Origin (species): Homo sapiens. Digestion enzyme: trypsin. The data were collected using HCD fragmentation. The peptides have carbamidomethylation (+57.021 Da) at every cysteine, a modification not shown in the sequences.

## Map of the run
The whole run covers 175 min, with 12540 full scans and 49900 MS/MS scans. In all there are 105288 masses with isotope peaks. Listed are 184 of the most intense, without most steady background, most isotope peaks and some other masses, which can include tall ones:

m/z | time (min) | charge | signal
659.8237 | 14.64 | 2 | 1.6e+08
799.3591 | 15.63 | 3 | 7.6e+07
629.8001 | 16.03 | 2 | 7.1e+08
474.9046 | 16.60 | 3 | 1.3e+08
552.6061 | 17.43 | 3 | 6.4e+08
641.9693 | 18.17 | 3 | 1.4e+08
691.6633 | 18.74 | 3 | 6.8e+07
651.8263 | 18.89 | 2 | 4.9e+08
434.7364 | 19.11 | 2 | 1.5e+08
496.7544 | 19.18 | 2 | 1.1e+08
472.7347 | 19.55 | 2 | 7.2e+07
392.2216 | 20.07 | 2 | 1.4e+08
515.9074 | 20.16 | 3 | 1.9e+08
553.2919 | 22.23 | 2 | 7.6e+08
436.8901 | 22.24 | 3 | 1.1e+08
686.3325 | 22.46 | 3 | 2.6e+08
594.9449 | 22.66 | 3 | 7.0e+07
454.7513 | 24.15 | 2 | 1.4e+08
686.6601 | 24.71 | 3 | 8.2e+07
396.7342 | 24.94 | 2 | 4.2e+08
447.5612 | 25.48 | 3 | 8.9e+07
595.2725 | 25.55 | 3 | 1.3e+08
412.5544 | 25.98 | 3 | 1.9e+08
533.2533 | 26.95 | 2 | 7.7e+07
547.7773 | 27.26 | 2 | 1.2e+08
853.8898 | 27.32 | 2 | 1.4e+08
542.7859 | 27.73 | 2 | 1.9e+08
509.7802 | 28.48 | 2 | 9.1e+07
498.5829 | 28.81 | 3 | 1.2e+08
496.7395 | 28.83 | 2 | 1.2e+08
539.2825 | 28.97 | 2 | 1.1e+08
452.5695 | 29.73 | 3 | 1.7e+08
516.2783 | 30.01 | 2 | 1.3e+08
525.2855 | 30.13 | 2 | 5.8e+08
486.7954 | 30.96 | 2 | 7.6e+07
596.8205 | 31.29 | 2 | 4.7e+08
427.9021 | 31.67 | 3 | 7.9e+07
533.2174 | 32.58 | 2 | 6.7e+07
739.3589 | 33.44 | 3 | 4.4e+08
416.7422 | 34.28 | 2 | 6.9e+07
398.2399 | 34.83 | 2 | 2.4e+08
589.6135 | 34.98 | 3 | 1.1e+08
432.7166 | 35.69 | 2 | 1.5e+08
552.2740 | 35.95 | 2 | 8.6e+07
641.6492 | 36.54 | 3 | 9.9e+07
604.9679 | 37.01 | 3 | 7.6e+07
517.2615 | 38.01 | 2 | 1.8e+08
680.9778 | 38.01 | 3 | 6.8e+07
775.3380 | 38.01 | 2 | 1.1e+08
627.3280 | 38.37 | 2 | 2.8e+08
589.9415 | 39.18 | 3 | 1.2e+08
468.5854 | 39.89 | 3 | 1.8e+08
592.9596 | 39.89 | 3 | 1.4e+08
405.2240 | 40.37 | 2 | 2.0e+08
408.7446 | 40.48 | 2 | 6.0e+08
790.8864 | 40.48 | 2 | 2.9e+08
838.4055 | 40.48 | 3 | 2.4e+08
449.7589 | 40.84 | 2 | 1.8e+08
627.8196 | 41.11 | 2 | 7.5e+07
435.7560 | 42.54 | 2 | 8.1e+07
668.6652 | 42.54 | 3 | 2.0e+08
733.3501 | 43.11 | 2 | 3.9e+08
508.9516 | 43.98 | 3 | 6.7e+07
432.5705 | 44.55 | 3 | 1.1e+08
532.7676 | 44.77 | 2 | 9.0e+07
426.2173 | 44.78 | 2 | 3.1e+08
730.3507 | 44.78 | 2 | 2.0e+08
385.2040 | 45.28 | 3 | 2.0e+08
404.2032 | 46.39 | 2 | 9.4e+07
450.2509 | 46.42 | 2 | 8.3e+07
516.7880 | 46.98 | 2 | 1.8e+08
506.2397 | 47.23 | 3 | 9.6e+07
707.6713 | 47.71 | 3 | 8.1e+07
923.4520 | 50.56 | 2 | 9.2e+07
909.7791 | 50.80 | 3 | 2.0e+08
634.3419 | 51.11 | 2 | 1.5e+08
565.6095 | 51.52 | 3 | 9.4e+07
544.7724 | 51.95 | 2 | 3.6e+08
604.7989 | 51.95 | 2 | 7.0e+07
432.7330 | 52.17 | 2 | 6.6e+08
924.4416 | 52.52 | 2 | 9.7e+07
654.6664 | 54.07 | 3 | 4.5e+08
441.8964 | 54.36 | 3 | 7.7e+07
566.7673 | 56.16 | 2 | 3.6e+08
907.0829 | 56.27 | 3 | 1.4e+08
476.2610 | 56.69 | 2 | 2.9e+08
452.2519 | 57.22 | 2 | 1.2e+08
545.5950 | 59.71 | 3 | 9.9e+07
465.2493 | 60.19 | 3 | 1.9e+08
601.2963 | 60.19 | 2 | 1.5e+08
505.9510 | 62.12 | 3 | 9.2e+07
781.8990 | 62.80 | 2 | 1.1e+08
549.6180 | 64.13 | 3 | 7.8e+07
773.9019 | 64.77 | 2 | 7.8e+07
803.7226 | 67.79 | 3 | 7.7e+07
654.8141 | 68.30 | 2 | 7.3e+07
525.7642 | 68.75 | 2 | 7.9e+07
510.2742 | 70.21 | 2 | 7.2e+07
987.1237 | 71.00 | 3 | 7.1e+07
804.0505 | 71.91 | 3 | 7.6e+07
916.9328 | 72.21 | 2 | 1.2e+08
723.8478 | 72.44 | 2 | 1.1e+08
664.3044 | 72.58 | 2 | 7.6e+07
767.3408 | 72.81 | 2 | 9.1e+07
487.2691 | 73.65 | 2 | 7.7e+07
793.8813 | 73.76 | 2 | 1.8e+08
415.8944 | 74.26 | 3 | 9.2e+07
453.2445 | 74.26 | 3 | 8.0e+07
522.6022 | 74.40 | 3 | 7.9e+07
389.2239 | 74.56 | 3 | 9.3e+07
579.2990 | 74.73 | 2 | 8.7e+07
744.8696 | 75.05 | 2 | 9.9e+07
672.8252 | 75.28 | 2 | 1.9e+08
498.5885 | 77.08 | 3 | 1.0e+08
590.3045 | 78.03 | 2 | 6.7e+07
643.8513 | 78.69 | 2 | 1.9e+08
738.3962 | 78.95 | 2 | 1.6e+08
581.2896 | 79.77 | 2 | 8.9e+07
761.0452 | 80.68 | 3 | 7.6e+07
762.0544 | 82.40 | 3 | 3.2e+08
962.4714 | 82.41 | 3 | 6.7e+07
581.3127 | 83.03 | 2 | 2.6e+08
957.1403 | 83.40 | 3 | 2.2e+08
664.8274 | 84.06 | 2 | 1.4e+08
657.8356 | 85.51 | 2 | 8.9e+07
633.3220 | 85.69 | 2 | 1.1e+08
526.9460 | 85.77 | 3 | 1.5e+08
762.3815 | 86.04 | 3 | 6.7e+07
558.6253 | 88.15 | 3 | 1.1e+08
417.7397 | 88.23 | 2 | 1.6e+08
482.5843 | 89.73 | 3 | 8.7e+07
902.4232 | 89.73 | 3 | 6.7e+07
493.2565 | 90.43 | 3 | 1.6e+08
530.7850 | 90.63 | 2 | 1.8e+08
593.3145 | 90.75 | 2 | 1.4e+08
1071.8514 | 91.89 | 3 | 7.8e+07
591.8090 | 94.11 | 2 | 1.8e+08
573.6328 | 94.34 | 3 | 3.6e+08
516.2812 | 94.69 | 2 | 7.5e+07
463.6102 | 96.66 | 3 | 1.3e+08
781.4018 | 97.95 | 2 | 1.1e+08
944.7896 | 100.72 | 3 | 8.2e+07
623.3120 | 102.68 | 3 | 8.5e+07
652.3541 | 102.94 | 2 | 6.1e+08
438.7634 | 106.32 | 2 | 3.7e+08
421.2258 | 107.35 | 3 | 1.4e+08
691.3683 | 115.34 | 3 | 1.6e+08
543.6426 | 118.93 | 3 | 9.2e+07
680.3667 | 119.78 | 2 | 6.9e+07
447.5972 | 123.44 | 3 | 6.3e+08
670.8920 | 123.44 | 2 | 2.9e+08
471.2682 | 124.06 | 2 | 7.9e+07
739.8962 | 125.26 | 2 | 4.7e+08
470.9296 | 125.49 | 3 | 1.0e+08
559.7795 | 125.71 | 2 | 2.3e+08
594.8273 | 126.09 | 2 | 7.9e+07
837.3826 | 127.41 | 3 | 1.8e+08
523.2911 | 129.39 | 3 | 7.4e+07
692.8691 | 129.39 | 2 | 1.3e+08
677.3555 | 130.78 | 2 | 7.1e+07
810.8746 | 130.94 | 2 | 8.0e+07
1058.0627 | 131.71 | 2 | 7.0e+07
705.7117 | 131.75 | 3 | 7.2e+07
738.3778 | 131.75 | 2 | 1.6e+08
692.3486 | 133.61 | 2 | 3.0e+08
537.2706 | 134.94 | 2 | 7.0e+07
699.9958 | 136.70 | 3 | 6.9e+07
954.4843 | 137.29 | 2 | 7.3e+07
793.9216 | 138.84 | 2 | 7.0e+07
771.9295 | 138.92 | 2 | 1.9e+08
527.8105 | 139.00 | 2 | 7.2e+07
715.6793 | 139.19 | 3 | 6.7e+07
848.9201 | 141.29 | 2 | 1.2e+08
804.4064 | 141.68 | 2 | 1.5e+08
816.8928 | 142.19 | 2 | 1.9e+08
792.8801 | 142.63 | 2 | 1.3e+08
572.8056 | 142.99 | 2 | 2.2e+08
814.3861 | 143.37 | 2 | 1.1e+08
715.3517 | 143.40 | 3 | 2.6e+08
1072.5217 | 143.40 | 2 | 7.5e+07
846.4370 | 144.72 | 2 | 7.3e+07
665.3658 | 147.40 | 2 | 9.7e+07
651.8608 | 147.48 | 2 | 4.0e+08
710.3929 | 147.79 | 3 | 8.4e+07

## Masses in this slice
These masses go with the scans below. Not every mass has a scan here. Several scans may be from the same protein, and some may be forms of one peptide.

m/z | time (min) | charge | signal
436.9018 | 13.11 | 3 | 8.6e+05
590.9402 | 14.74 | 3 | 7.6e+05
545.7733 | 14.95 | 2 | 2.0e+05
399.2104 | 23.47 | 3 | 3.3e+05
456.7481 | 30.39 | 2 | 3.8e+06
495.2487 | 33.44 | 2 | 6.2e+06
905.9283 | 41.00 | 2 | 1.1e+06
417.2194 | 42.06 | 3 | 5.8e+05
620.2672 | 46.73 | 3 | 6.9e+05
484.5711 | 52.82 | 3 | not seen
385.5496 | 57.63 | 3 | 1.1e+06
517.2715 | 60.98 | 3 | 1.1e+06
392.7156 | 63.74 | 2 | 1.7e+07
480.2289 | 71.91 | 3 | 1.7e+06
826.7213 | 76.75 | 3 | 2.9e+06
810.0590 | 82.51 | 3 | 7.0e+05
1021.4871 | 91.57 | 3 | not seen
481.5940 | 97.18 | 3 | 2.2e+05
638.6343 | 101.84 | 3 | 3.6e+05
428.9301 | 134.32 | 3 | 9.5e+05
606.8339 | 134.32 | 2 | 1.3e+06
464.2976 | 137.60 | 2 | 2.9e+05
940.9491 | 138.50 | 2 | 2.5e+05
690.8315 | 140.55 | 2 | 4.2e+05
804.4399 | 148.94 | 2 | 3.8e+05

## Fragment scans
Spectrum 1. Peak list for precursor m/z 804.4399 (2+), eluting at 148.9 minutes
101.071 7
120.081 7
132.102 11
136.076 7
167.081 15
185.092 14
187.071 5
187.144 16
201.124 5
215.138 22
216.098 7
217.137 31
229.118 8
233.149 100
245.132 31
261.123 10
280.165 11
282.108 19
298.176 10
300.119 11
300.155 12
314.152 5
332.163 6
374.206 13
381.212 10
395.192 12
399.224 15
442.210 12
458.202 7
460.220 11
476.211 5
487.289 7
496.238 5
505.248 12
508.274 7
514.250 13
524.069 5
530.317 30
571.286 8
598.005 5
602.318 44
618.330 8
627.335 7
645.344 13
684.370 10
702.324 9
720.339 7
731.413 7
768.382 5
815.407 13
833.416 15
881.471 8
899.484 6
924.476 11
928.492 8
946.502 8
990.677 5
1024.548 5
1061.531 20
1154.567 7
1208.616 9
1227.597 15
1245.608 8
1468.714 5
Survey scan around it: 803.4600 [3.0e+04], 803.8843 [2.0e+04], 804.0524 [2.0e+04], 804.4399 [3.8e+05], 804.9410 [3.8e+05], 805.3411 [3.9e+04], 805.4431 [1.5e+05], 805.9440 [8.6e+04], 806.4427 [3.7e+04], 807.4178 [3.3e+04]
Possible identities: no confident match

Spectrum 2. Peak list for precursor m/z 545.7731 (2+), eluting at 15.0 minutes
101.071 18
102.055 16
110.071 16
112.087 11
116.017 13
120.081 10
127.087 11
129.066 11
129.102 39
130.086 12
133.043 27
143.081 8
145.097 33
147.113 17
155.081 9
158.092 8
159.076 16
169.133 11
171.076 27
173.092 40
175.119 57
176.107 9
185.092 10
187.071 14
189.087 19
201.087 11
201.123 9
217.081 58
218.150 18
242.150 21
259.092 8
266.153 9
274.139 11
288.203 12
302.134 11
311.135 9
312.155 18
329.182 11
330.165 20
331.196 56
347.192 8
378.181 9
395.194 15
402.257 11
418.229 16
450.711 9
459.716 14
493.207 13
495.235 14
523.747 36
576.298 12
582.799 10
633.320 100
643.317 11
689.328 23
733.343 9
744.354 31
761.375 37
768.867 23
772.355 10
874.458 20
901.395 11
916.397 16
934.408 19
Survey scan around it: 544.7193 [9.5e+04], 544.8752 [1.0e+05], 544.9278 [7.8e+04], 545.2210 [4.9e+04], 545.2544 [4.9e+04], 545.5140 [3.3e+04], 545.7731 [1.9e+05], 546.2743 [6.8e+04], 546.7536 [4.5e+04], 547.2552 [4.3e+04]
Possible identities:
1) TDLQGSASPSK	high, 99%
Protein: Phosphofurin acidic cluster sorting protein 1 (PACS1, Q6VY07)
Peak labels: 147.113 is y1, 331.196 is y3, 418.229 is y4, 576.298 is y6, 633.320 is y7, 761.375 is y8, 874.458 is y9, 217.081 is b2, 330.165 is b3, 129.102 is y1-H2O, 130.086 is y1-NH3, 744.354 is y8-NH3, 312.155 is b3-H2O, 189.087 is a2, 101.071 is immonium Q

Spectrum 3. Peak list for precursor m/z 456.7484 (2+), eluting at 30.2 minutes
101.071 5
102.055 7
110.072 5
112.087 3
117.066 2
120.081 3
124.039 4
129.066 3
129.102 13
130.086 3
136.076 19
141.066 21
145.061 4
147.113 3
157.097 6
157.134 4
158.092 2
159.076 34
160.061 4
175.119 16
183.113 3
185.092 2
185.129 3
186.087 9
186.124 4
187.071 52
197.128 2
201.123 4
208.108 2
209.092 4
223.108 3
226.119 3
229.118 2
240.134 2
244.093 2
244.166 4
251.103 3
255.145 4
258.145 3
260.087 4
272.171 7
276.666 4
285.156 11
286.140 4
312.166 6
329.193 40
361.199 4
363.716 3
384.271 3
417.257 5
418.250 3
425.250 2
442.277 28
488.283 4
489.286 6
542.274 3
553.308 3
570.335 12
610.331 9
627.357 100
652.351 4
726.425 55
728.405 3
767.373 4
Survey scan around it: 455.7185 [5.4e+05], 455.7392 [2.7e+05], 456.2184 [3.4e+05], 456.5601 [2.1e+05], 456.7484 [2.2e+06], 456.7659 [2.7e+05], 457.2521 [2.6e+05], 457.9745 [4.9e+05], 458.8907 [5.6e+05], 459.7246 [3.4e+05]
Possible identities:
1) GEVGQIGPR	high, 99%
Protein: Collagen alpha-1(XI) chain (COL11A1, P12107)
Peak labels: 175.119 is y1, 272.171 is y2, 329.193 is y3, 442.277 is y4, 570.335 is y5, 627.357 is y6, 726.425 is y7, 363.716 is y7^2+, 187.071 is b2, 286.140 is b3, 158.092 is y1-NH3, 255.145 is y2-NH3, 312.166 is y3-NH3, 425.250 is y4-NH3, 553.308 is y5-NH3, 610.331 is y6-NH3, 159.076 is a2, 258.145 is a3, 129.102 is internal VG-CO, 157.097 is internal VG, 186.087 is internal GQ, 201.123 is internal EV-CO, 229.118 is internal EV, 285.156 is internal VGQ, 101.071 is immonium Q, 102.055 is immonium E, 112.087 is immonium R-NH3

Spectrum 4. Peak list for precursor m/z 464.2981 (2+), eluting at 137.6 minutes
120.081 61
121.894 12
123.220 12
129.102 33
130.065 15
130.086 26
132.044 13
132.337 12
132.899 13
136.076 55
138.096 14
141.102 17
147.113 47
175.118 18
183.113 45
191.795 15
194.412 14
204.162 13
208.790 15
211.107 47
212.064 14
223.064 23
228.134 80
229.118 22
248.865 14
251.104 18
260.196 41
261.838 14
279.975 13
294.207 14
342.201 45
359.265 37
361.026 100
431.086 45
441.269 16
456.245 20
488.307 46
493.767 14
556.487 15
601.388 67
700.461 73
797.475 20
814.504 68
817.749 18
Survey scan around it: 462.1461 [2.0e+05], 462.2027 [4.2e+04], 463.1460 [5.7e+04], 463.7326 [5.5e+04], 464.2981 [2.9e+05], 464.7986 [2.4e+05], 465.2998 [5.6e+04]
Possible identities:
1) LNVLEVLK	high, 99%
Protein: Guanine deaminase (GDA, Q9Y2T3)
Peak labels: 147.113 is y1, 260.196 is y2, 359.265 is y3, 488.307 is y4, 601.388 is y5, 700.461 is y6, 814.504 is y7, 228.134 is b2, 129.102 is y1-H2O, 130.086 is y1-NH3, 797.475 is y7-NH3, 211.107 is b2-NH3, 229.118 is internal EV, 342.201 is internal VLE, 441.269 is internal VLEV, 456.245 is internal NVLE

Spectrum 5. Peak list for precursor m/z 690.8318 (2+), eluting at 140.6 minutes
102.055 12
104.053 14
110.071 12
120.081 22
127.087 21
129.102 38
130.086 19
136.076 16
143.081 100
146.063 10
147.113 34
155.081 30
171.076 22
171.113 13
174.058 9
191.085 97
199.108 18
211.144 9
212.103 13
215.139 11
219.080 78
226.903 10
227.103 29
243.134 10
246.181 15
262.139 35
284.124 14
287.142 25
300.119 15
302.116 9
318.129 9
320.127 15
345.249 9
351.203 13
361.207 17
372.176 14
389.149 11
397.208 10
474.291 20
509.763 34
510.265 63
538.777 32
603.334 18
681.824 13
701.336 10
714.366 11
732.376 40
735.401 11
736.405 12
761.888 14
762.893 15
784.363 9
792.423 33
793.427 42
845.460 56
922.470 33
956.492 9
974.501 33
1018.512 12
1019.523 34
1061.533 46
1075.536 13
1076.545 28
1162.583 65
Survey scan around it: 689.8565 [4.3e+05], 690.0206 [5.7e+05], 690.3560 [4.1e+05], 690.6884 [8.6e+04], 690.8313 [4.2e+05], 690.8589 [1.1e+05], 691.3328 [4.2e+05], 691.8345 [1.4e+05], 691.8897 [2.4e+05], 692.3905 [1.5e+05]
Possible identities:
1) SMTSELEELVDK	high, 99%
Protein: SH3 and multiple ankyrin repeat domains protein 2 (SHANK2, Q9UPX8)
Peak labels: 147.113 is y1, 262.139 is y2, 361.207 is y3, 474.291 is y4, 603.334 is y5, 732.376 is y6, 845.460 is y7, 974.501 is y8, 1061.533 is y9, 1162.583 is y10, 219.080 is b2, 320.127 is b3, 129.102 is y1-H2O, 130.086 is y1-NH3, 714.366 is y6-H2O, 956.492 is y8-H2O, 302.116 is b3-H2O, 389.149 is b4-H2O, 191.085 is a2, 681.824 is precursor-H2O^2+, 215.139 is internal EL-CO, 243.134 is internal EL, 300.119 is internal TSE-H2O, 318.129 is internal TSE, 372.176 is internal ELE, 102.055 is immonium E, 104.053 is immonium M

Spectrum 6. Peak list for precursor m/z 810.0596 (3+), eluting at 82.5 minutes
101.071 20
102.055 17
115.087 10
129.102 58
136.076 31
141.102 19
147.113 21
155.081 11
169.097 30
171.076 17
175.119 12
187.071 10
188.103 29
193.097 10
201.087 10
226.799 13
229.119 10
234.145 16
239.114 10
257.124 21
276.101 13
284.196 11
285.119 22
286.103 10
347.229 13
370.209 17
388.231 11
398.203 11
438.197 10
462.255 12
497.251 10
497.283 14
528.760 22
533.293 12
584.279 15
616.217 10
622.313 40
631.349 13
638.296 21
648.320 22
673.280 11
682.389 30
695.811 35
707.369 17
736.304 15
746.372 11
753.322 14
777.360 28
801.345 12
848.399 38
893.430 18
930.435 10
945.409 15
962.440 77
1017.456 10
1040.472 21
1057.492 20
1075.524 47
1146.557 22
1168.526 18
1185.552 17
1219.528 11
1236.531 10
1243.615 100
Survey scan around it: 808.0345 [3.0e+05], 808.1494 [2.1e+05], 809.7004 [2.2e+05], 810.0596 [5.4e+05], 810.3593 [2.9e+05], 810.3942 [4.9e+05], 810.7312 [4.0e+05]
Possible identities:
1) QQKPLEGEM(ox)QPAINAEDADLSK	high, 99%
Protein: A-kinase anchor protein 5 (AKAP5, P24588)
Peak labels: 147.113 is y1, 234.145 is y2, 347.229 is y3, 462.255 is y4, 533.293 is y5, 648.320 is y6, 777.360 is y7, 848.399 is y8, 962.440 is y9, 1075.524 is y10, 1146.557 is y11, 1243.615 is y12, 622.313 is y12^2+, 257.124 is b2, 1057.492 is b9, 1185.552 is b10, 129.102 is y1-H2O, 945.409 is y9-NH3, 239.114 is b2-H2O, 707.369 is b6-NH3, 893.430 is b8-NH3, 1040.472 is b9-NH3, 1168.526 is b10-NH3, 584.279 is b10-H2O^2+, 101.071 is a1, 141.102 is internal PA-CO, 169.097 is internal PA, 187.071 is internal EG, 201.087 is internal AE, 229.119 is internal DL, 276.101 is internal M(ox)Q, 370.209 is internal AINA, 102.055 is immonium E

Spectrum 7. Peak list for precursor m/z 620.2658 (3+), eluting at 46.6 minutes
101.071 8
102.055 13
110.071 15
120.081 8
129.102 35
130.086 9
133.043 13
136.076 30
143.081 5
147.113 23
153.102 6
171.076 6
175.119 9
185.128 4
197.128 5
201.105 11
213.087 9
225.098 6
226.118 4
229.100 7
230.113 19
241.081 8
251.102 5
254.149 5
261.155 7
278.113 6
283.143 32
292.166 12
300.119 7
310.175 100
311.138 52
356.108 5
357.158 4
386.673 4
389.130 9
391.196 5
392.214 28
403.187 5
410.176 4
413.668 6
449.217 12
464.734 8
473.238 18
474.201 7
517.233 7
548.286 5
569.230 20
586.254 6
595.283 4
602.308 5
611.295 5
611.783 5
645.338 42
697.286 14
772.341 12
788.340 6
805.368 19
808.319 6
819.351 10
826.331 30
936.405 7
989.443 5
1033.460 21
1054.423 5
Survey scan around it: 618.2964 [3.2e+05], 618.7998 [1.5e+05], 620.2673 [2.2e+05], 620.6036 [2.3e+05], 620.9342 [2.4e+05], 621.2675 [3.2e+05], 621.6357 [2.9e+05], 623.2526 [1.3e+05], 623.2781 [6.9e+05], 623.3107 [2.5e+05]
Possible identities:
1) HSQTDQEPMCPVGMNK	high, 99%
Protein: Collagen alpha-2(IV) chain (COL4A2, P08572)
Peak labels: 147.113 is y1, 261.155 is y2, 449.217 is y4, 548.286 is y5, 645.338 is y6, 805.368 is y7, 403.187 is y7^2+, 936.405 is y8, 1033.460 is y9, 517.233 is y9^2+, 225.098 is b2, 569.230 is b5, 697.286 is b6, 826.331 is b7, 413.668 is b7^2+, 1054.423 is b9, 129.102 is y1-H2O, 130.086 is y1-NH3, 788.340 is y7-NH3, 808.319 is b7-H2O, 254.149 is internal PVG, 357.158 is internal CPV, 389.130 is internal PMC, 101.071 is immonium Q, 102.055 is immonium E, 110.071 is immonium H, 133.043 is immonium C(cam)

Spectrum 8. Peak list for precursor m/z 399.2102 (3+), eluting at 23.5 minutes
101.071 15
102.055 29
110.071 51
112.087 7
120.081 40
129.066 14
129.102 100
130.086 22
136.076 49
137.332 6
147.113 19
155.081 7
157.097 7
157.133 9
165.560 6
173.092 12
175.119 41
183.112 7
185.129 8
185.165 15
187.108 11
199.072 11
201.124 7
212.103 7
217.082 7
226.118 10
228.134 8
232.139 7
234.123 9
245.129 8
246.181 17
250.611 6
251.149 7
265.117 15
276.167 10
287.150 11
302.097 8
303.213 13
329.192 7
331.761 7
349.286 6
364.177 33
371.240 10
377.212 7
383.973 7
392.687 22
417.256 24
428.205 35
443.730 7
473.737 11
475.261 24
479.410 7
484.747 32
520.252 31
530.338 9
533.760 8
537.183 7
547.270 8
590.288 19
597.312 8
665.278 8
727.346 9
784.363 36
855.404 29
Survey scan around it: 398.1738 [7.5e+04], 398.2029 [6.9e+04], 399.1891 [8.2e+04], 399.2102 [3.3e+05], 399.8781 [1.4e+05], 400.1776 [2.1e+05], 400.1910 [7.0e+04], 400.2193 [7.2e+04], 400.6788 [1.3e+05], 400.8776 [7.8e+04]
Possible identities:
1) AGVLAGHDNRVS	high, 99%
Protein: Guanine nucleotide-binding protein G(I)/G(S)/G(T) subunit beta-1 (GNB1, P62873) (or a close relative)
Peak labels: 475.261 is y4, 590.288 is y5, 727.346 is y6, 364.177 is y6^2+, 784.363 is y7, 392.687 is y7^2+, 855.404 is y8, 428.205 is y8^2+, 484.747 is y9^2+, 129.066 is b2, 228.134 is b3, 187.108 is y2-H2O, 101.071 is a2, 110.071 is immonium H, 112.087 is immonium R-NH3

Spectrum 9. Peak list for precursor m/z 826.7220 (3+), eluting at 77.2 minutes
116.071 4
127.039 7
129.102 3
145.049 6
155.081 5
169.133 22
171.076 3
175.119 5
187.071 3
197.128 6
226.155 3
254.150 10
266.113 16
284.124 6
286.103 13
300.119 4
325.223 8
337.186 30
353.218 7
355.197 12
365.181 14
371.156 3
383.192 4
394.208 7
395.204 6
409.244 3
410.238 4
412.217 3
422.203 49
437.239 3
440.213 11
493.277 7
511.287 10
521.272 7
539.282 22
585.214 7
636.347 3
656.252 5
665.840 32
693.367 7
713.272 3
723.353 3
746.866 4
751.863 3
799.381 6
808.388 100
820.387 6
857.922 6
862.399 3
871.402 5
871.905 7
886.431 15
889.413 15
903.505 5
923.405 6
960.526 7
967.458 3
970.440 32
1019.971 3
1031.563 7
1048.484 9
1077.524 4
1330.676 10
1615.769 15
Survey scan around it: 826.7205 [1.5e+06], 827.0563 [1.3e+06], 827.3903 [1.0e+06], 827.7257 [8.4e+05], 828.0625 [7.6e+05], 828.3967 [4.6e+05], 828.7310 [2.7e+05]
Possible identities:
1) GPEVTSQ(deam)GVQTSSPACKQEKDDK picked at isotope +1	low, 40%
2) GPDIGEVKDGTECGIDHICIHR	very low, 15%
3) GPEVTSQGVQTSSPACKQEKDDK picked at isotope +2	very low, 10%
4) GPEVTSQGVQTSSPACKQ(deam)EKDDK picked at isotope +1	very low, 5%
Protein: Ataxin-2 (ATXN2, Q99700), if the peptide is right
Peak labels, assuming the first: 889.413 is y16^2+, 155.081 is b2, 284.124 is b3, 383.192 is b4, 129.102 is y1-H2O, 266.113 is b3-H2O, 365.181 is b4-H2O, 355.197 is a4, 820.387 is precursor-H2O^3+

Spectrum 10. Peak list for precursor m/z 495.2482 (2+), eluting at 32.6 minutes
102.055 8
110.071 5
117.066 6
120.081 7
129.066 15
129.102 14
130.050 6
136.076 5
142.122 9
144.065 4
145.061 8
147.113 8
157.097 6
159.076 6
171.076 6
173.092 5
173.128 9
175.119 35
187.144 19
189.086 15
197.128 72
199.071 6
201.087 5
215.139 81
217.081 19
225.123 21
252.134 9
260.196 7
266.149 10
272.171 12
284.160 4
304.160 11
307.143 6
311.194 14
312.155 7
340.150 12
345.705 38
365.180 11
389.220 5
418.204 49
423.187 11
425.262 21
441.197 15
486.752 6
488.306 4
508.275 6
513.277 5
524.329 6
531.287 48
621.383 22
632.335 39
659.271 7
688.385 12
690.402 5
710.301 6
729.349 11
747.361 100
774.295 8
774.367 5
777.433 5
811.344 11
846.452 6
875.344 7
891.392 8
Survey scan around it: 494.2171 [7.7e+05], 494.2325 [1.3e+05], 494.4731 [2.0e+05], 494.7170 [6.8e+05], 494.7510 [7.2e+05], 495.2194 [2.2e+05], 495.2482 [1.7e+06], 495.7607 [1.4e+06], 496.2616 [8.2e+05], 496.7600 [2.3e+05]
Possible identities:
1) EIDTLNER	high, 99%
Protein: WD repeat-containing protein 37 (WDR37, Q9Y2I8)
Peak labels: 175.119 is y1, 304.160 is y2, 418.204 is y3, 531.287 is y4, 266.149 is y4^2+, 632.335 is y5, 747.361 is y6, 513.277 is y4-H2O, 729.349 is y6-H2O, 365.180 is y6-H2O^2+, 225.123 is b2-H2O, 340.150 is b3-H2O, 441.197 is b4-H2O, 102.055 is a1, 215.139 is a2, 189.086 is internal DT-CO, 199.071 is internal DT-H2O, 217.081 is internal DT

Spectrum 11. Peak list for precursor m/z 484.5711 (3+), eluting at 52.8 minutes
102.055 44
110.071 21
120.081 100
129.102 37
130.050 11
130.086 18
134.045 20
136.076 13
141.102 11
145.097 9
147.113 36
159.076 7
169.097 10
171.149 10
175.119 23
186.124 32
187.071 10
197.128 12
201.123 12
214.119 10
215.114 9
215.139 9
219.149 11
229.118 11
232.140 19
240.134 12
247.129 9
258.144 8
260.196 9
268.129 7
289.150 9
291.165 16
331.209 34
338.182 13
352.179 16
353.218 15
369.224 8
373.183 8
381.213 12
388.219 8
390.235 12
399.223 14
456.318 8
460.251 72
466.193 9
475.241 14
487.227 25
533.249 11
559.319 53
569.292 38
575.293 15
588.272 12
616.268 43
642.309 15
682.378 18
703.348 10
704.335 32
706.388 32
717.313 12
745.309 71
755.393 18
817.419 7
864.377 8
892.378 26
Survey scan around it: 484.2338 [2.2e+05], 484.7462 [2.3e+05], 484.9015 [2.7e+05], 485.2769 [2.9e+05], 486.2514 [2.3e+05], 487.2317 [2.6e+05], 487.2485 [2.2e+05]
Possible identities: none found
Some peaks fit a peptide that may have been co-isolated: RSENEEFVEVGR/3 at m/z 484.23, with 175.119 is y1, 232.140 is y2, 331.209 is y3, 373.183 is b3, 460.251 is y4, 487.227 is b4, 559.319 is y5, 616.268 is b5, 706.388 is y6, 745.309 is b6, 892.378 is b7

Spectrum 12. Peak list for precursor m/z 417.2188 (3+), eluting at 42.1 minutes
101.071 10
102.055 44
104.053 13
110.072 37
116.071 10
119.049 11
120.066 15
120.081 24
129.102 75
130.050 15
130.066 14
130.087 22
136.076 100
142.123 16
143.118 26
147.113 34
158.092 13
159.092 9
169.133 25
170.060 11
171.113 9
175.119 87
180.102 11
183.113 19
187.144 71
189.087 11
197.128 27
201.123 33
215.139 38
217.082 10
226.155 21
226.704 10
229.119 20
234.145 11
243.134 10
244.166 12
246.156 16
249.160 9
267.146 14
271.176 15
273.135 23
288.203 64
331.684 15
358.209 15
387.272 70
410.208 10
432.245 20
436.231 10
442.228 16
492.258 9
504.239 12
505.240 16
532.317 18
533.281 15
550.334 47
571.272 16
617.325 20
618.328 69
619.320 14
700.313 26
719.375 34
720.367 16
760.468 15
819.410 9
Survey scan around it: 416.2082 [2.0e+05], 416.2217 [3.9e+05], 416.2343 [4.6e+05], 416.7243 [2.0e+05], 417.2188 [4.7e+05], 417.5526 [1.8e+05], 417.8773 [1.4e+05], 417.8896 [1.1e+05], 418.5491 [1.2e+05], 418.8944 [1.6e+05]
Possible identities:
1) KPSEEEYVIR	high, 99%
Protein: Rho guanine nucleotide exchange factor 6 (ARHGEF6, Q15052)
Peak labels: 175.119 is y1, 288.203 is y2, 387.272 is y3, 550.334 is y4, 226.155 is b2, 442.228 is b4, 571.272 is b5, 700.313 is b6, 158.092 is y1-NH3, 271.176 is y2-NH3, 504.239 is y8-NH3^2+, 102.055 is immonium E, 136.076 is immonium Y

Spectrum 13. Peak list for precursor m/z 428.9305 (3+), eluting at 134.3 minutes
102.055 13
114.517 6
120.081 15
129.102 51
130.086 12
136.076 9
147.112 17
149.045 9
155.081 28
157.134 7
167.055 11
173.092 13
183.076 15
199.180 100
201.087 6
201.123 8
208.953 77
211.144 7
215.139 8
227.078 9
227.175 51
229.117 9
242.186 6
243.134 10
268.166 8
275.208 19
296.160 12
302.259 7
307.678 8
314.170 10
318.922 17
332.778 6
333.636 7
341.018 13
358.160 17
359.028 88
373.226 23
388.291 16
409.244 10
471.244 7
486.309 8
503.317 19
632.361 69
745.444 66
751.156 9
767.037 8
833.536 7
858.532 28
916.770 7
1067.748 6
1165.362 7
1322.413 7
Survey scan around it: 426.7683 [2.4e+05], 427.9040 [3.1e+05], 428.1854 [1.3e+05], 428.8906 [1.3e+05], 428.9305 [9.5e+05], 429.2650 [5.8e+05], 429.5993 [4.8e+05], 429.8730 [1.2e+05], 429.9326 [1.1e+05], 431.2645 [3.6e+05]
Possible identities:
1) EALLLLEDIKK	high, 99%
Protein: Mitochondrial ribonuclease P catalytic subunit (PRORP, O15091)
Peak labels: 147.112 is y1, 275.208 is y2, 388.291 is y3, 503.317 is y4, 632.361 is y5, 745.444 is y6, 373.226 is y6^2+, 858.532 is y7, 486.309 is y8^2+, 201.087 is b2, 314.170 is b3, 129.102 is y1-H2O, 130.086 is y1-NH3, 307.678 is y5-H2O^2+, 183.076 is b2-H2O, 296.160 is b3-H2O, 409.244 is b4-H2O, 102.055 is a1, 173.092 is a2, 358.160 is internal LED, 471.244 is internal LLED

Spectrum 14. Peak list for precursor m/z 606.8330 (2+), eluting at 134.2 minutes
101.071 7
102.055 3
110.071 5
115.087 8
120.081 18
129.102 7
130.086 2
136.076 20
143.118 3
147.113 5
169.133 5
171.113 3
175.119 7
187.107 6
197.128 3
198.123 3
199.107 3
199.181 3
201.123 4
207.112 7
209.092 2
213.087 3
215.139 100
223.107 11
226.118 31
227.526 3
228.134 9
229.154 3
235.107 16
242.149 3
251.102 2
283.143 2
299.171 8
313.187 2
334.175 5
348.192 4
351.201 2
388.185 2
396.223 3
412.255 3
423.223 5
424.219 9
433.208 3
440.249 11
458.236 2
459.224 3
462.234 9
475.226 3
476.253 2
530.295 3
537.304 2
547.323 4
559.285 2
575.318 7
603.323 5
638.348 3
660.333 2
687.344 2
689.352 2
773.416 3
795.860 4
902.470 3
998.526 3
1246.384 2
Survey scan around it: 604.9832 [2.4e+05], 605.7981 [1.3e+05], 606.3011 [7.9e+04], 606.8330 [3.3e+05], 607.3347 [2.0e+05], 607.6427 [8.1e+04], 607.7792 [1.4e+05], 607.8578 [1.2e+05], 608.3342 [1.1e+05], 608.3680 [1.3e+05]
Possible identities:
1) YAVQLPTPQPV	high, 99%
Protein: WD repeat-containing protein 37 (WDR37, Q9Y2I8)
Peak labels: 215.139 is y2, 440.249 is y4, 638.348 is y6, 235.107 is b2, 334.175 is b3, 462.234 is b4, 575.318 is b5, 773.416 is b7, 998.526 is b9, 197.128 is y2-H2O, 423.223 is y4-NH3, 207.112 is a2, 547.323 is a5, 143.118 is internal AV-CO, 171.113 is internal AV, 198.123 is internal PQ-CO, 199.107 is internal PT, 226.118 is internal PQ, 228.134 is internal VQ, 242.149 is internal QL, 299.171 is internal AVQ, 412.255 is internal AVQL, 424.219 is internal PTPQ, 101.071 is immonium Q, 136.076 is immonium Y

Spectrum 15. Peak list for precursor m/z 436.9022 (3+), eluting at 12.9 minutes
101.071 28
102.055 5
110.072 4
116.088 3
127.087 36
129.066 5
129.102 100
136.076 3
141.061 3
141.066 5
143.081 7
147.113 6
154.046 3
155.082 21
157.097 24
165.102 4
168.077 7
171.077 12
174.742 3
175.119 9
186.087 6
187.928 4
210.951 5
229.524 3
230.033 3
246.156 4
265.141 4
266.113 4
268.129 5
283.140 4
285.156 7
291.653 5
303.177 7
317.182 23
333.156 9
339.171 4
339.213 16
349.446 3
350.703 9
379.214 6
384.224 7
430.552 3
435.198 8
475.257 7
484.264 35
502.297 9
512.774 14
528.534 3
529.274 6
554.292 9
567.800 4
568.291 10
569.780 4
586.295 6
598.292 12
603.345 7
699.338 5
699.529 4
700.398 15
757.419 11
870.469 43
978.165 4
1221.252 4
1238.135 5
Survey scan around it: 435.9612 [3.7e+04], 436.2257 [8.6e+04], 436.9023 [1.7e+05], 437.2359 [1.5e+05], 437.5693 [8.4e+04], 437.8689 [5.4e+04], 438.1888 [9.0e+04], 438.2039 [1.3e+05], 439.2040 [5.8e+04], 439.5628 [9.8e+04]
Possible identities:
1) GVQGPP(ox)GPTGKP(ox)GK	medium, 75%
Protein: Collagen alpha-1(XI) chain (COL11A1, P12107), if the peptide is right
Peak labels: 147.113 is y1, 317.182 is y3, 502.297 is y5, 603.345 is y6, 700.398 is y7, 350.703 is y7^2+, 757.419 is y8, 379.214 is y8^2+, 870.469 is y9, 484.264 is y10^2+, 512.774 is y11^2+, 157.097 is b2, 285.156 is b3, 475.257 is y10-H2O^2+, 567.800 is y12-H2O^2+, 568.291 is y12-NH3^2+, 268.129 is b3-NH3, 129.102 is a2, 127.087 is internal GP-CO, 143.081 is internal P(ox)G-CO, 155.082 is internal GP, 171.077 is internal P(ox)G, 186.087 is internal QG, 283.140 is internal QGP, 384.224 is internal PTGK, 554.292 is internal P(ox)GPTGK, 101.071 is immonium Q

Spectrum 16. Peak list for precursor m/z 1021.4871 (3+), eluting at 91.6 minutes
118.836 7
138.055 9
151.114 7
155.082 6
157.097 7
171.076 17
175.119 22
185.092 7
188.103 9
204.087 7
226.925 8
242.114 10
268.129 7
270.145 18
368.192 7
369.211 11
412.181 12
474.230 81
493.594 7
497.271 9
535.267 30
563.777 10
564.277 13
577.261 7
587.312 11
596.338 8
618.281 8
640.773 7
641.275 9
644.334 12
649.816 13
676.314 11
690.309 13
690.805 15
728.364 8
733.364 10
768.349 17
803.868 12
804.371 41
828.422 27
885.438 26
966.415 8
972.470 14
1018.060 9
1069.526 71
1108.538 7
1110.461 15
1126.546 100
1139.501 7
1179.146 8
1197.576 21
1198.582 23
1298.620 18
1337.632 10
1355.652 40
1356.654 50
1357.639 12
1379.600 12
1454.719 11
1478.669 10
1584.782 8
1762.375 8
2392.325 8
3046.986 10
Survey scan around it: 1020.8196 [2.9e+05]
Possible identities: no reliable match

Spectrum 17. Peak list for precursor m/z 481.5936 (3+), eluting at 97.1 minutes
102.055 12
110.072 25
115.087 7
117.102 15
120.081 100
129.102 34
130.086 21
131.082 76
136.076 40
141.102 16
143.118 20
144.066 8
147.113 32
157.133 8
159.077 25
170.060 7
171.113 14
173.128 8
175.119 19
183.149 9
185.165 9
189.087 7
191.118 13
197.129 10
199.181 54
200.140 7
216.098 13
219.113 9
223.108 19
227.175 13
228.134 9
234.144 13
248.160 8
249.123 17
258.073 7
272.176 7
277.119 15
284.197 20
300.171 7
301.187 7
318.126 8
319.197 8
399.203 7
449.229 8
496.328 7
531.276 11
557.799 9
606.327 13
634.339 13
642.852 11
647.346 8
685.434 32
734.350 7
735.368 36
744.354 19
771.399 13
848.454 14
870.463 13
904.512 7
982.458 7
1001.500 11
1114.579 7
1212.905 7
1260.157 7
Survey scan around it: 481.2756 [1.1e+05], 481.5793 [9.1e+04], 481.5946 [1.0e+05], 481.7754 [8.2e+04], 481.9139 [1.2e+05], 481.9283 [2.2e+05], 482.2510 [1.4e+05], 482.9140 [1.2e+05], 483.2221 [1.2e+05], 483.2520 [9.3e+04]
Possible identities:
1) SAGLLMVHTVDATK	high, 99%
Protein: SH3 and multiple ankyrin repeat domains protein 2 (SHANK2, Q9UPX8)
Peak labels: 147.113 is y1, 248.160 is y2, 319.197 is y3, 634.339 is y6, 771.399 is y7, 870.463 is y8, 1001.500 is y9, 557.799 is y10^2+, 642.852 is y12^2+, 159.077 is b2, 216.098 is b3, 129.102 is y1-H2O, 130.086 is y1-NH3, 301.187 is y3-H2O, 131.082 is a2, 284.197 is internal GLL, 110.072 is immonium H

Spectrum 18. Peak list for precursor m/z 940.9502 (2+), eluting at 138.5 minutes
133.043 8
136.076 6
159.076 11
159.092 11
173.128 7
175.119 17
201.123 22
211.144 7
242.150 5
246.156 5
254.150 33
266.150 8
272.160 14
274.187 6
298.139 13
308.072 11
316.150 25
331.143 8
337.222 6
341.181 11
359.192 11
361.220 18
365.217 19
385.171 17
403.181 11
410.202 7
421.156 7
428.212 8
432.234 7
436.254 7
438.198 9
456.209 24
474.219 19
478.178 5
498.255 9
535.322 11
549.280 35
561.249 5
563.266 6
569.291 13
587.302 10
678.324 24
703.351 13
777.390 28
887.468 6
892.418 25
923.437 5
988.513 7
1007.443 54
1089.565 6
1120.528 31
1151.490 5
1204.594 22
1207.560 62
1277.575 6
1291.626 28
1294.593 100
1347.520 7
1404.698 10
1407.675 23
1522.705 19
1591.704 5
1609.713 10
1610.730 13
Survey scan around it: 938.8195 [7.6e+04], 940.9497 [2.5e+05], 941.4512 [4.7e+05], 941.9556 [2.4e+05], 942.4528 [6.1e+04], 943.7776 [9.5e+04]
Possible identities:
1) ASLSDLSSLDDVEGMSVR	high, 99%
Protein: E3 ubiquitin-protein ligase RNF34 (RNF34, Q969K3)
Peak labels: 175.119 is y1, 274.187 is y2, 361.220 is y3, 549.280 is y5, 678.324 is y6, 777.390 is y7, 892.418 is y8, 1007.443 is y9, 1120.528 is y10, 1207.560 is y11, 1294.593 is y12, 1407.675 is y13, 1522.705 is y14, 159.076 is b2, 272.160 is b3, 359.192 is b4, 474.219 is b5, 587.302 is b6, 1277.575 is y12-NH3, 254.150 is b3-H2O, 341.181 is b4-H2O, 456.209 is b5-H2O, 569.291 is b6-H2O, 173.128 is internal SL-CO, 201.123 is internal SL, 298.139 is internal LSD-H2O, 316.150 is internal LSD, 403.181 is internal SLSD

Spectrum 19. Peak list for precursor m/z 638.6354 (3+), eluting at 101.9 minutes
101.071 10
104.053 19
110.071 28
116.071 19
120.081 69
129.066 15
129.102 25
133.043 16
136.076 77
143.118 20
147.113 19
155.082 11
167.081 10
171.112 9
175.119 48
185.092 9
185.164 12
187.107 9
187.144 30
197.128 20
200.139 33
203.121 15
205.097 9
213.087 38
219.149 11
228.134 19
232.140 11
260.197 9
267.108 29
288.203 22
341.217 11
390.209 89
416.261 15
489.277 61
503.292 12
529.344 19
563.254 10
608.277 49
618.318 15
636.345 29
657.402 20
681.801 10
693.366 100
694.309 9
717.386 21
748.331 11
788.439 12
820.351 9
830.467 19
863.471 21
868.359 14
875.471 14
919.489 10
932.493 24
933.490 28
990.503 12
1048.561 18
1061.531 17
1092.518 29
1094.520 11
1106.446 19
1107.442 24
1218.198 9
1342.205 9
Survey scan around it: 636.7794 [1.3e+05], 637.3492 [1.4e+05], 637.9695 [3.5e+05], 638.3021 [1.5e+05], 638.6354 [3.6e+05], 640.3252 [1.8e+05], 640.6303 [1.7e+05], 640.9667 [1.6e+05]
Possible identities:
1) HEGLGNPDCGSMQLQLR picked at isotope +2	high, 99%
Protein: SLIT and NTRK-like protein 4 (SLITRK4, Q8IW52)
Peak labels: 175.119 is y1, 288.203 is y2, 416.261 is y3, 529.344 is y4, 657.402 is y5, 788.439 is y6, 875.471 is y7, 932.493 is y8, 1092.518 is y9, 267.108 is b2, 608.277 is b6, 820.351 is b8, 228.134 is internal GLG, 101.071 is immonium Q, 104.053 is immonium M, 110.071 is immonium H, 133.043 is immonium C(cam), 933.490 is y8 isotope

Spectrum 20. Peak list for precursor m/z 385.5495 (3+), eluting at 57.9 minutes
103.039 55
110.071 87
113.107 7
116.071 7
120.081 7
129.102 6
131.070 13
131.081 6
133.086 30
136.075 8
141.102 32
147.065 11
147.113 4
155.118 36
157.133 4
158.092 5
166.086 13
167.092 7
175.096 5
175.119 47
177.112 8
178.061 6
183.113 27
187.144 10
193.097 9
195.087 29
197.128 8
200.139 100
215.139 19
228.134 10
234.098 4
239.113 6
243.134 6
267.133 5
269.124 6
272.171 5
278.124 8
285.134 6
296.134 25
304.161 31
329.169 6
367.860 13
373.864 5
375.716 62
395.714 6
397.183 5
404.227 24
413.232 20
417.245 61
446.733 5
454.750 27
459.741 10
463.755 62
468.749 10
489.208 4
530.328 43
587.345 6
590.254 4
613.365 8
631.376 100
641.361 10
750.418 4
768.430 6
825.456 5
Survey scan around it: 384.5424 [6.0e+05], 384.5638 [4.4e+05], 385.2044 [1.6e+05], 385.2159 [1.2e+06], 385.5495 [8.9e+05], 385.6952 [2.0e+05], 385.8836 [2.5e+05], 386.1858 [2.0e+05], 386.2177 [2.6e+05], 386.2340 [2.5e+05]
Possible identities: no peptide assigned

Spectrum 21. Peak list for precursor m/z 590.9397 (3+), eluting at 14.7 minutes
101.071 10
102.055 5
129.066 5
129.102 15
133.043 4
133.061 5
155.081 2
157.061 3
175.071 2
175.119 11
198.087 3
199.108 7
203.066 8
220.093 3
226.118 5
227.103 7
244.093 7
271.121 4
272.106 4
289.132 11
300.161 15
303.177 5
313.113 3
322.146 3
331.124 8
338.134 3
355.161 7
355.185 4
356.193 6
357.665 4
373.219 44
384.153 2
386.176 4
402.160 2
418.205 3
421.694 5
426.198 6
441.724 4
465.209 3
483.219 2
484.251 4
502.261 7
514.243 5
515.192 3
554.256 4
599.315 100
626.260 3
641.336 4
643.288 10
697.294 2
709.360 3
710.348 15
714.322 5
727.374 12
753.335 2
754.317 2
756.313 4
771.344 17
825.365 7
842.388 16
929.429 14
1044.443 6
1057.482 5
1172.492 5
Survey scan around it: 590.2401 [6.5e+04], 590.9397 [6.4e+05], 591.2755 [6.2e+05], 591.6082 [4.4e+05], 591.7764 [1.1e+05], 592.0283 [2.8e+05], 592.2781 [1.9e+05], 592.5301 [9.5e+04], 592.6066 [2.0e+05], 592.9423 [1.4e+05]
Possible identities:
1) KCPQEAGASDQPEPTR	high, 99%
Protein: A-kinase anchor protein 5 (AKAP5, P24588)
Peak labels: 175.119 is y1, 373.219 is y3, 502.261 is y4, 599.315 is y5, 300.161 is y5^2+, 727.374 is y6, 1057.482 is y10, 289.132 is b2, 514.243 is b4, 643.288 is b5, 322.146 is b5^2+, 714.322 is b6, 357.665 is b6^2+, 771.344 is b7, 386.176 is b7^2+, 842.388 is b8, 421.694 is b8^2+, 465.209 is b9^2+, 1044.443 is b10, 1172.492 is b11, 356.193 is y3-NH3, 484.251 is y4-H2O, 709.360 is y6-H2O, 710.348 is y6-NH3, 355.185 is y6-H2O^2+, 271.121 is b2-H2O, 272.106 is b2-NH3, 626.260 is b5-NH3, 697.294 is b6-NH3, 753.335 is b7-H2O, 754.317 is b7-NH3, 129.066 is internal AG, 175.071 is internal SD-CO, 199.108 is internal PT, 203.066 is internal SD, 226.118 is internal PQ, 227.103 is internal PE, 244.093 is internal DQ, 313.113 is internal SDQ-H2O, 331.124 is internal SDQ, 355.161 is internal PQE, 402.160 is internal ASDQ, 426.198 is internal PQEA, 483.219 is internal PQEAG, 515.192 is internal CPQE, 554.256 is internal PQEAGA, 101.071 is immonium Q, 102.055 is immonium E, 133.043 is immonium C(cam)

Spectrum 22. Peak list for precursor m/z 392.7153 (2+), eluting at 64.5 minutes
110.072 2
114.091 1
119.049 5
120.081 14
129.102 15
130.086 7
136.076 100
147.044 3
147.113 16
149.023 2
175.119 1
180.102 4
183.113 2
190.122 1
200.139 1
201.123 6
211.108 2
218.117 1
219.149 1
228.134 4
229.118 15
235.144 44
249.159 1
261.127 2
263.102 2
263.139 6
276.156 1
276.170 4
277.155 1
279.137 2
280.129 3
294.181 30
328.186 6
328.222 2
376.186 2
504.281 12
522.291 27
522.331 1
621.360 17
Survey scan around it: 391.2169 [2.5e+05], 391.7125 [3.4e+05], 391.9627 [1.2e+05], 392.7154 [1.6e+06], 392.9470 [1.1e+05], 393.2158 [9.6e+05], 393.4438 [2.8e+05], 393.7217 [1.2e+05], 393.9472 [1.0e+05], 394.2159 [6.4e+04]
Possible identities: no peptide assigned

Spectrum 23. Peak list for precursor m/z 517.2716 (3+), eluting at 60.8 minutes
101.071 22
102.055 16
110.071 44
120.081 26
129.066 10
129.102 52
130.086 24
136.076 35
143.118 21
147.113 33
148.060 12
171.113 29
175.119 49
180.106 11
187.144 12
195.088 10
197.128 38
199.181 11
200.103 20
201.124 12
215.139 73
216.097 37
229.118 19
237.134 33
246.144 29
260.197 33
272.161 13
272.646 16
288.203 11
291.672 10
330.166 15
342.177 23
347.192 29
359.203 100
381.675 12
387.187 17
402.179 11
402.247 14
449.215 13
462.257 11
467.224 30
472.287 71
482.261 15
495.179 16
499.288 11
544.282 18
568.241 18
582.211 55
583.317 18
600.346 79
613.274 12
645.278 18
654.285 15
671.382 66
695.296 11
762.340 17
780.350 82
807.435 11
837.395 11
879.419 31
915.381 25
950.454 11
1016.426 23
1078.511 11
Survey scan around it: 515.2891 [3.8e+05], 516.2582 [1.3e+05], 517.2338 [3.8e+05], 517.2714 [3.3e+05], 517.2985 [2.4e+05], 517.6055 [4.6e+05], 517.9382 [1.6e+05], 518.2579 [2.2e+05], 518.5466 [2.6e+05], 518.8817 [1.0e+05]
Possible identities:
1) VHTEPTDVAQLPSR	high, 99%
Protein: Twinfilin-2 (TWF2, Q6IBS0)
Peak labels: 175.119 is y1, 359.203 is y3, 180.106 is y3^2+, 472.287 is y4, 600.346 is y5, 671.382 is y6, 237.134 is b2, 467.224 is b4, 780.350 is b7, 879.419 is b8, 950.454 is b9, 1078.511 is b10, 342.177 is y3-NH3, 583.317 is y5-NH3, 291.672 is y5-H2O^2+, 449.215 is b4-H2O, 762.340 is b7-H2O, 381.675 is b7-H2O^2+, 143.118 is internal VA-CO, 171.113 is internal VA, 200.103 is internal AQ, 387.187 is internal TDVA, 101.071 is immonium Q, 102.055 is immonium E, 110.071 is immonium H

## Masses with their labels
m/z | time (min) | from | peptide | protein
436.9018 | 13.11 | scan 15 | GVQGPP(ox)GPTGKP(ox)GK (uncertain) | COL11A1, if the peptide is right
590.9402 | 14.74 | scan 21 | KCPQEAGASDQPEPTR | AKAP5
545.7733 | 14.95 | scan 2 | TDLQGSASPSK | PACS1
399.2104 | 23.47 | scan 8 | AGVLAGHDNRVS | GNB1 (or a close relative)
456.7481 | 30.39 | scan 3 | GEVGQIGPR | COL11A1
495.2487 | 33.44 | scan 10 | EIDTLNER | WDR37
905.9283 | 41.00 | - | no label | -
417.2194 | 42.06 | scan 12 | KPSEEEYVIR | ARHGEF6
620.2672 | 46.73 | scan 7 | HSQTDQEPMCPVGMNK | COL4A2
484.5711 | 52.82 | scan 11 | no label | -
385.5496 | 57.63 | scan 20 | no label | -
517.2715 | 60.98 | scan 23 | VHTEPTDVAQLPSR | TWF2
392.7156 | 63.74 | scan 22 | no label | -
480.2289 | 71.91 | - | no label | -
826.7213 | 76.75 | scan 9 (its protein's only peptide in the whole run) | GPEVTSQ(deam)GVQTSSPACKQEKDDK picked at isotope +1 (only a guess) | ATXN2, if the peptide is right (rests on one peptide)
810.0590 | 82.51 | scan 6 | QQKPLEGEM(ox)QPAINAEDADLSK | AKAP5
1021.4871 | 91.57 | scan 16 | no label | -
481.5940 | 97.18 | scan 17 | SAGLLMVHTVDATK | SHANK2
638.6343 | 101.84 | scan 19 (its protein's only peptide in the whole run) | HEGLGNPDCGSMQLQLR picked at isotope +2 | SLITRK4 (rests on one peptide)
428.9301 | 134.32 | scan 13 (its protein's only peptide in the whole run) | EALLLLEDIKK | PRORP (rests on one peptide)
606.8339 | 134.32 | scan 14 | YAVQLPTPQPV | WDR37
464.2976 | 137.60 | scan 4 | LNVLEVLK | GDA
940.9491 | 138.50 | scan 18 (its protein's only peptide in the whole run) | ASLSDLSSLDDVEGMSVR | RNF34 (rests on one peptide)
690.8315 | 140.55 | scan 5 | SMTSELEELVDK | SHANK2
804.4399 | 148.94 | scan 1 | no label | -

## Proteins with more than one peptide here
- Scans 5 and 17: 2 peptides of SH3 and multiple ankyrin repeat domains protein 2 (SHANK2, Q9UPX8). These scans cover residues 751-762 and 1310-1323 of its 1849 residues.
- Scans 6 and 21: 2 peptides of A-kinase anchor protein 5 (AKAP5, P24588). These scans cover residues 61-76 and 97-118 of its 427 residues.
- Scans 10 and 14: 2 peptides of WD repeat-containing protein 37 (WDR37, Q9Y2I8). These scans cover residues 82-89 and 228-238 of its 494 residues.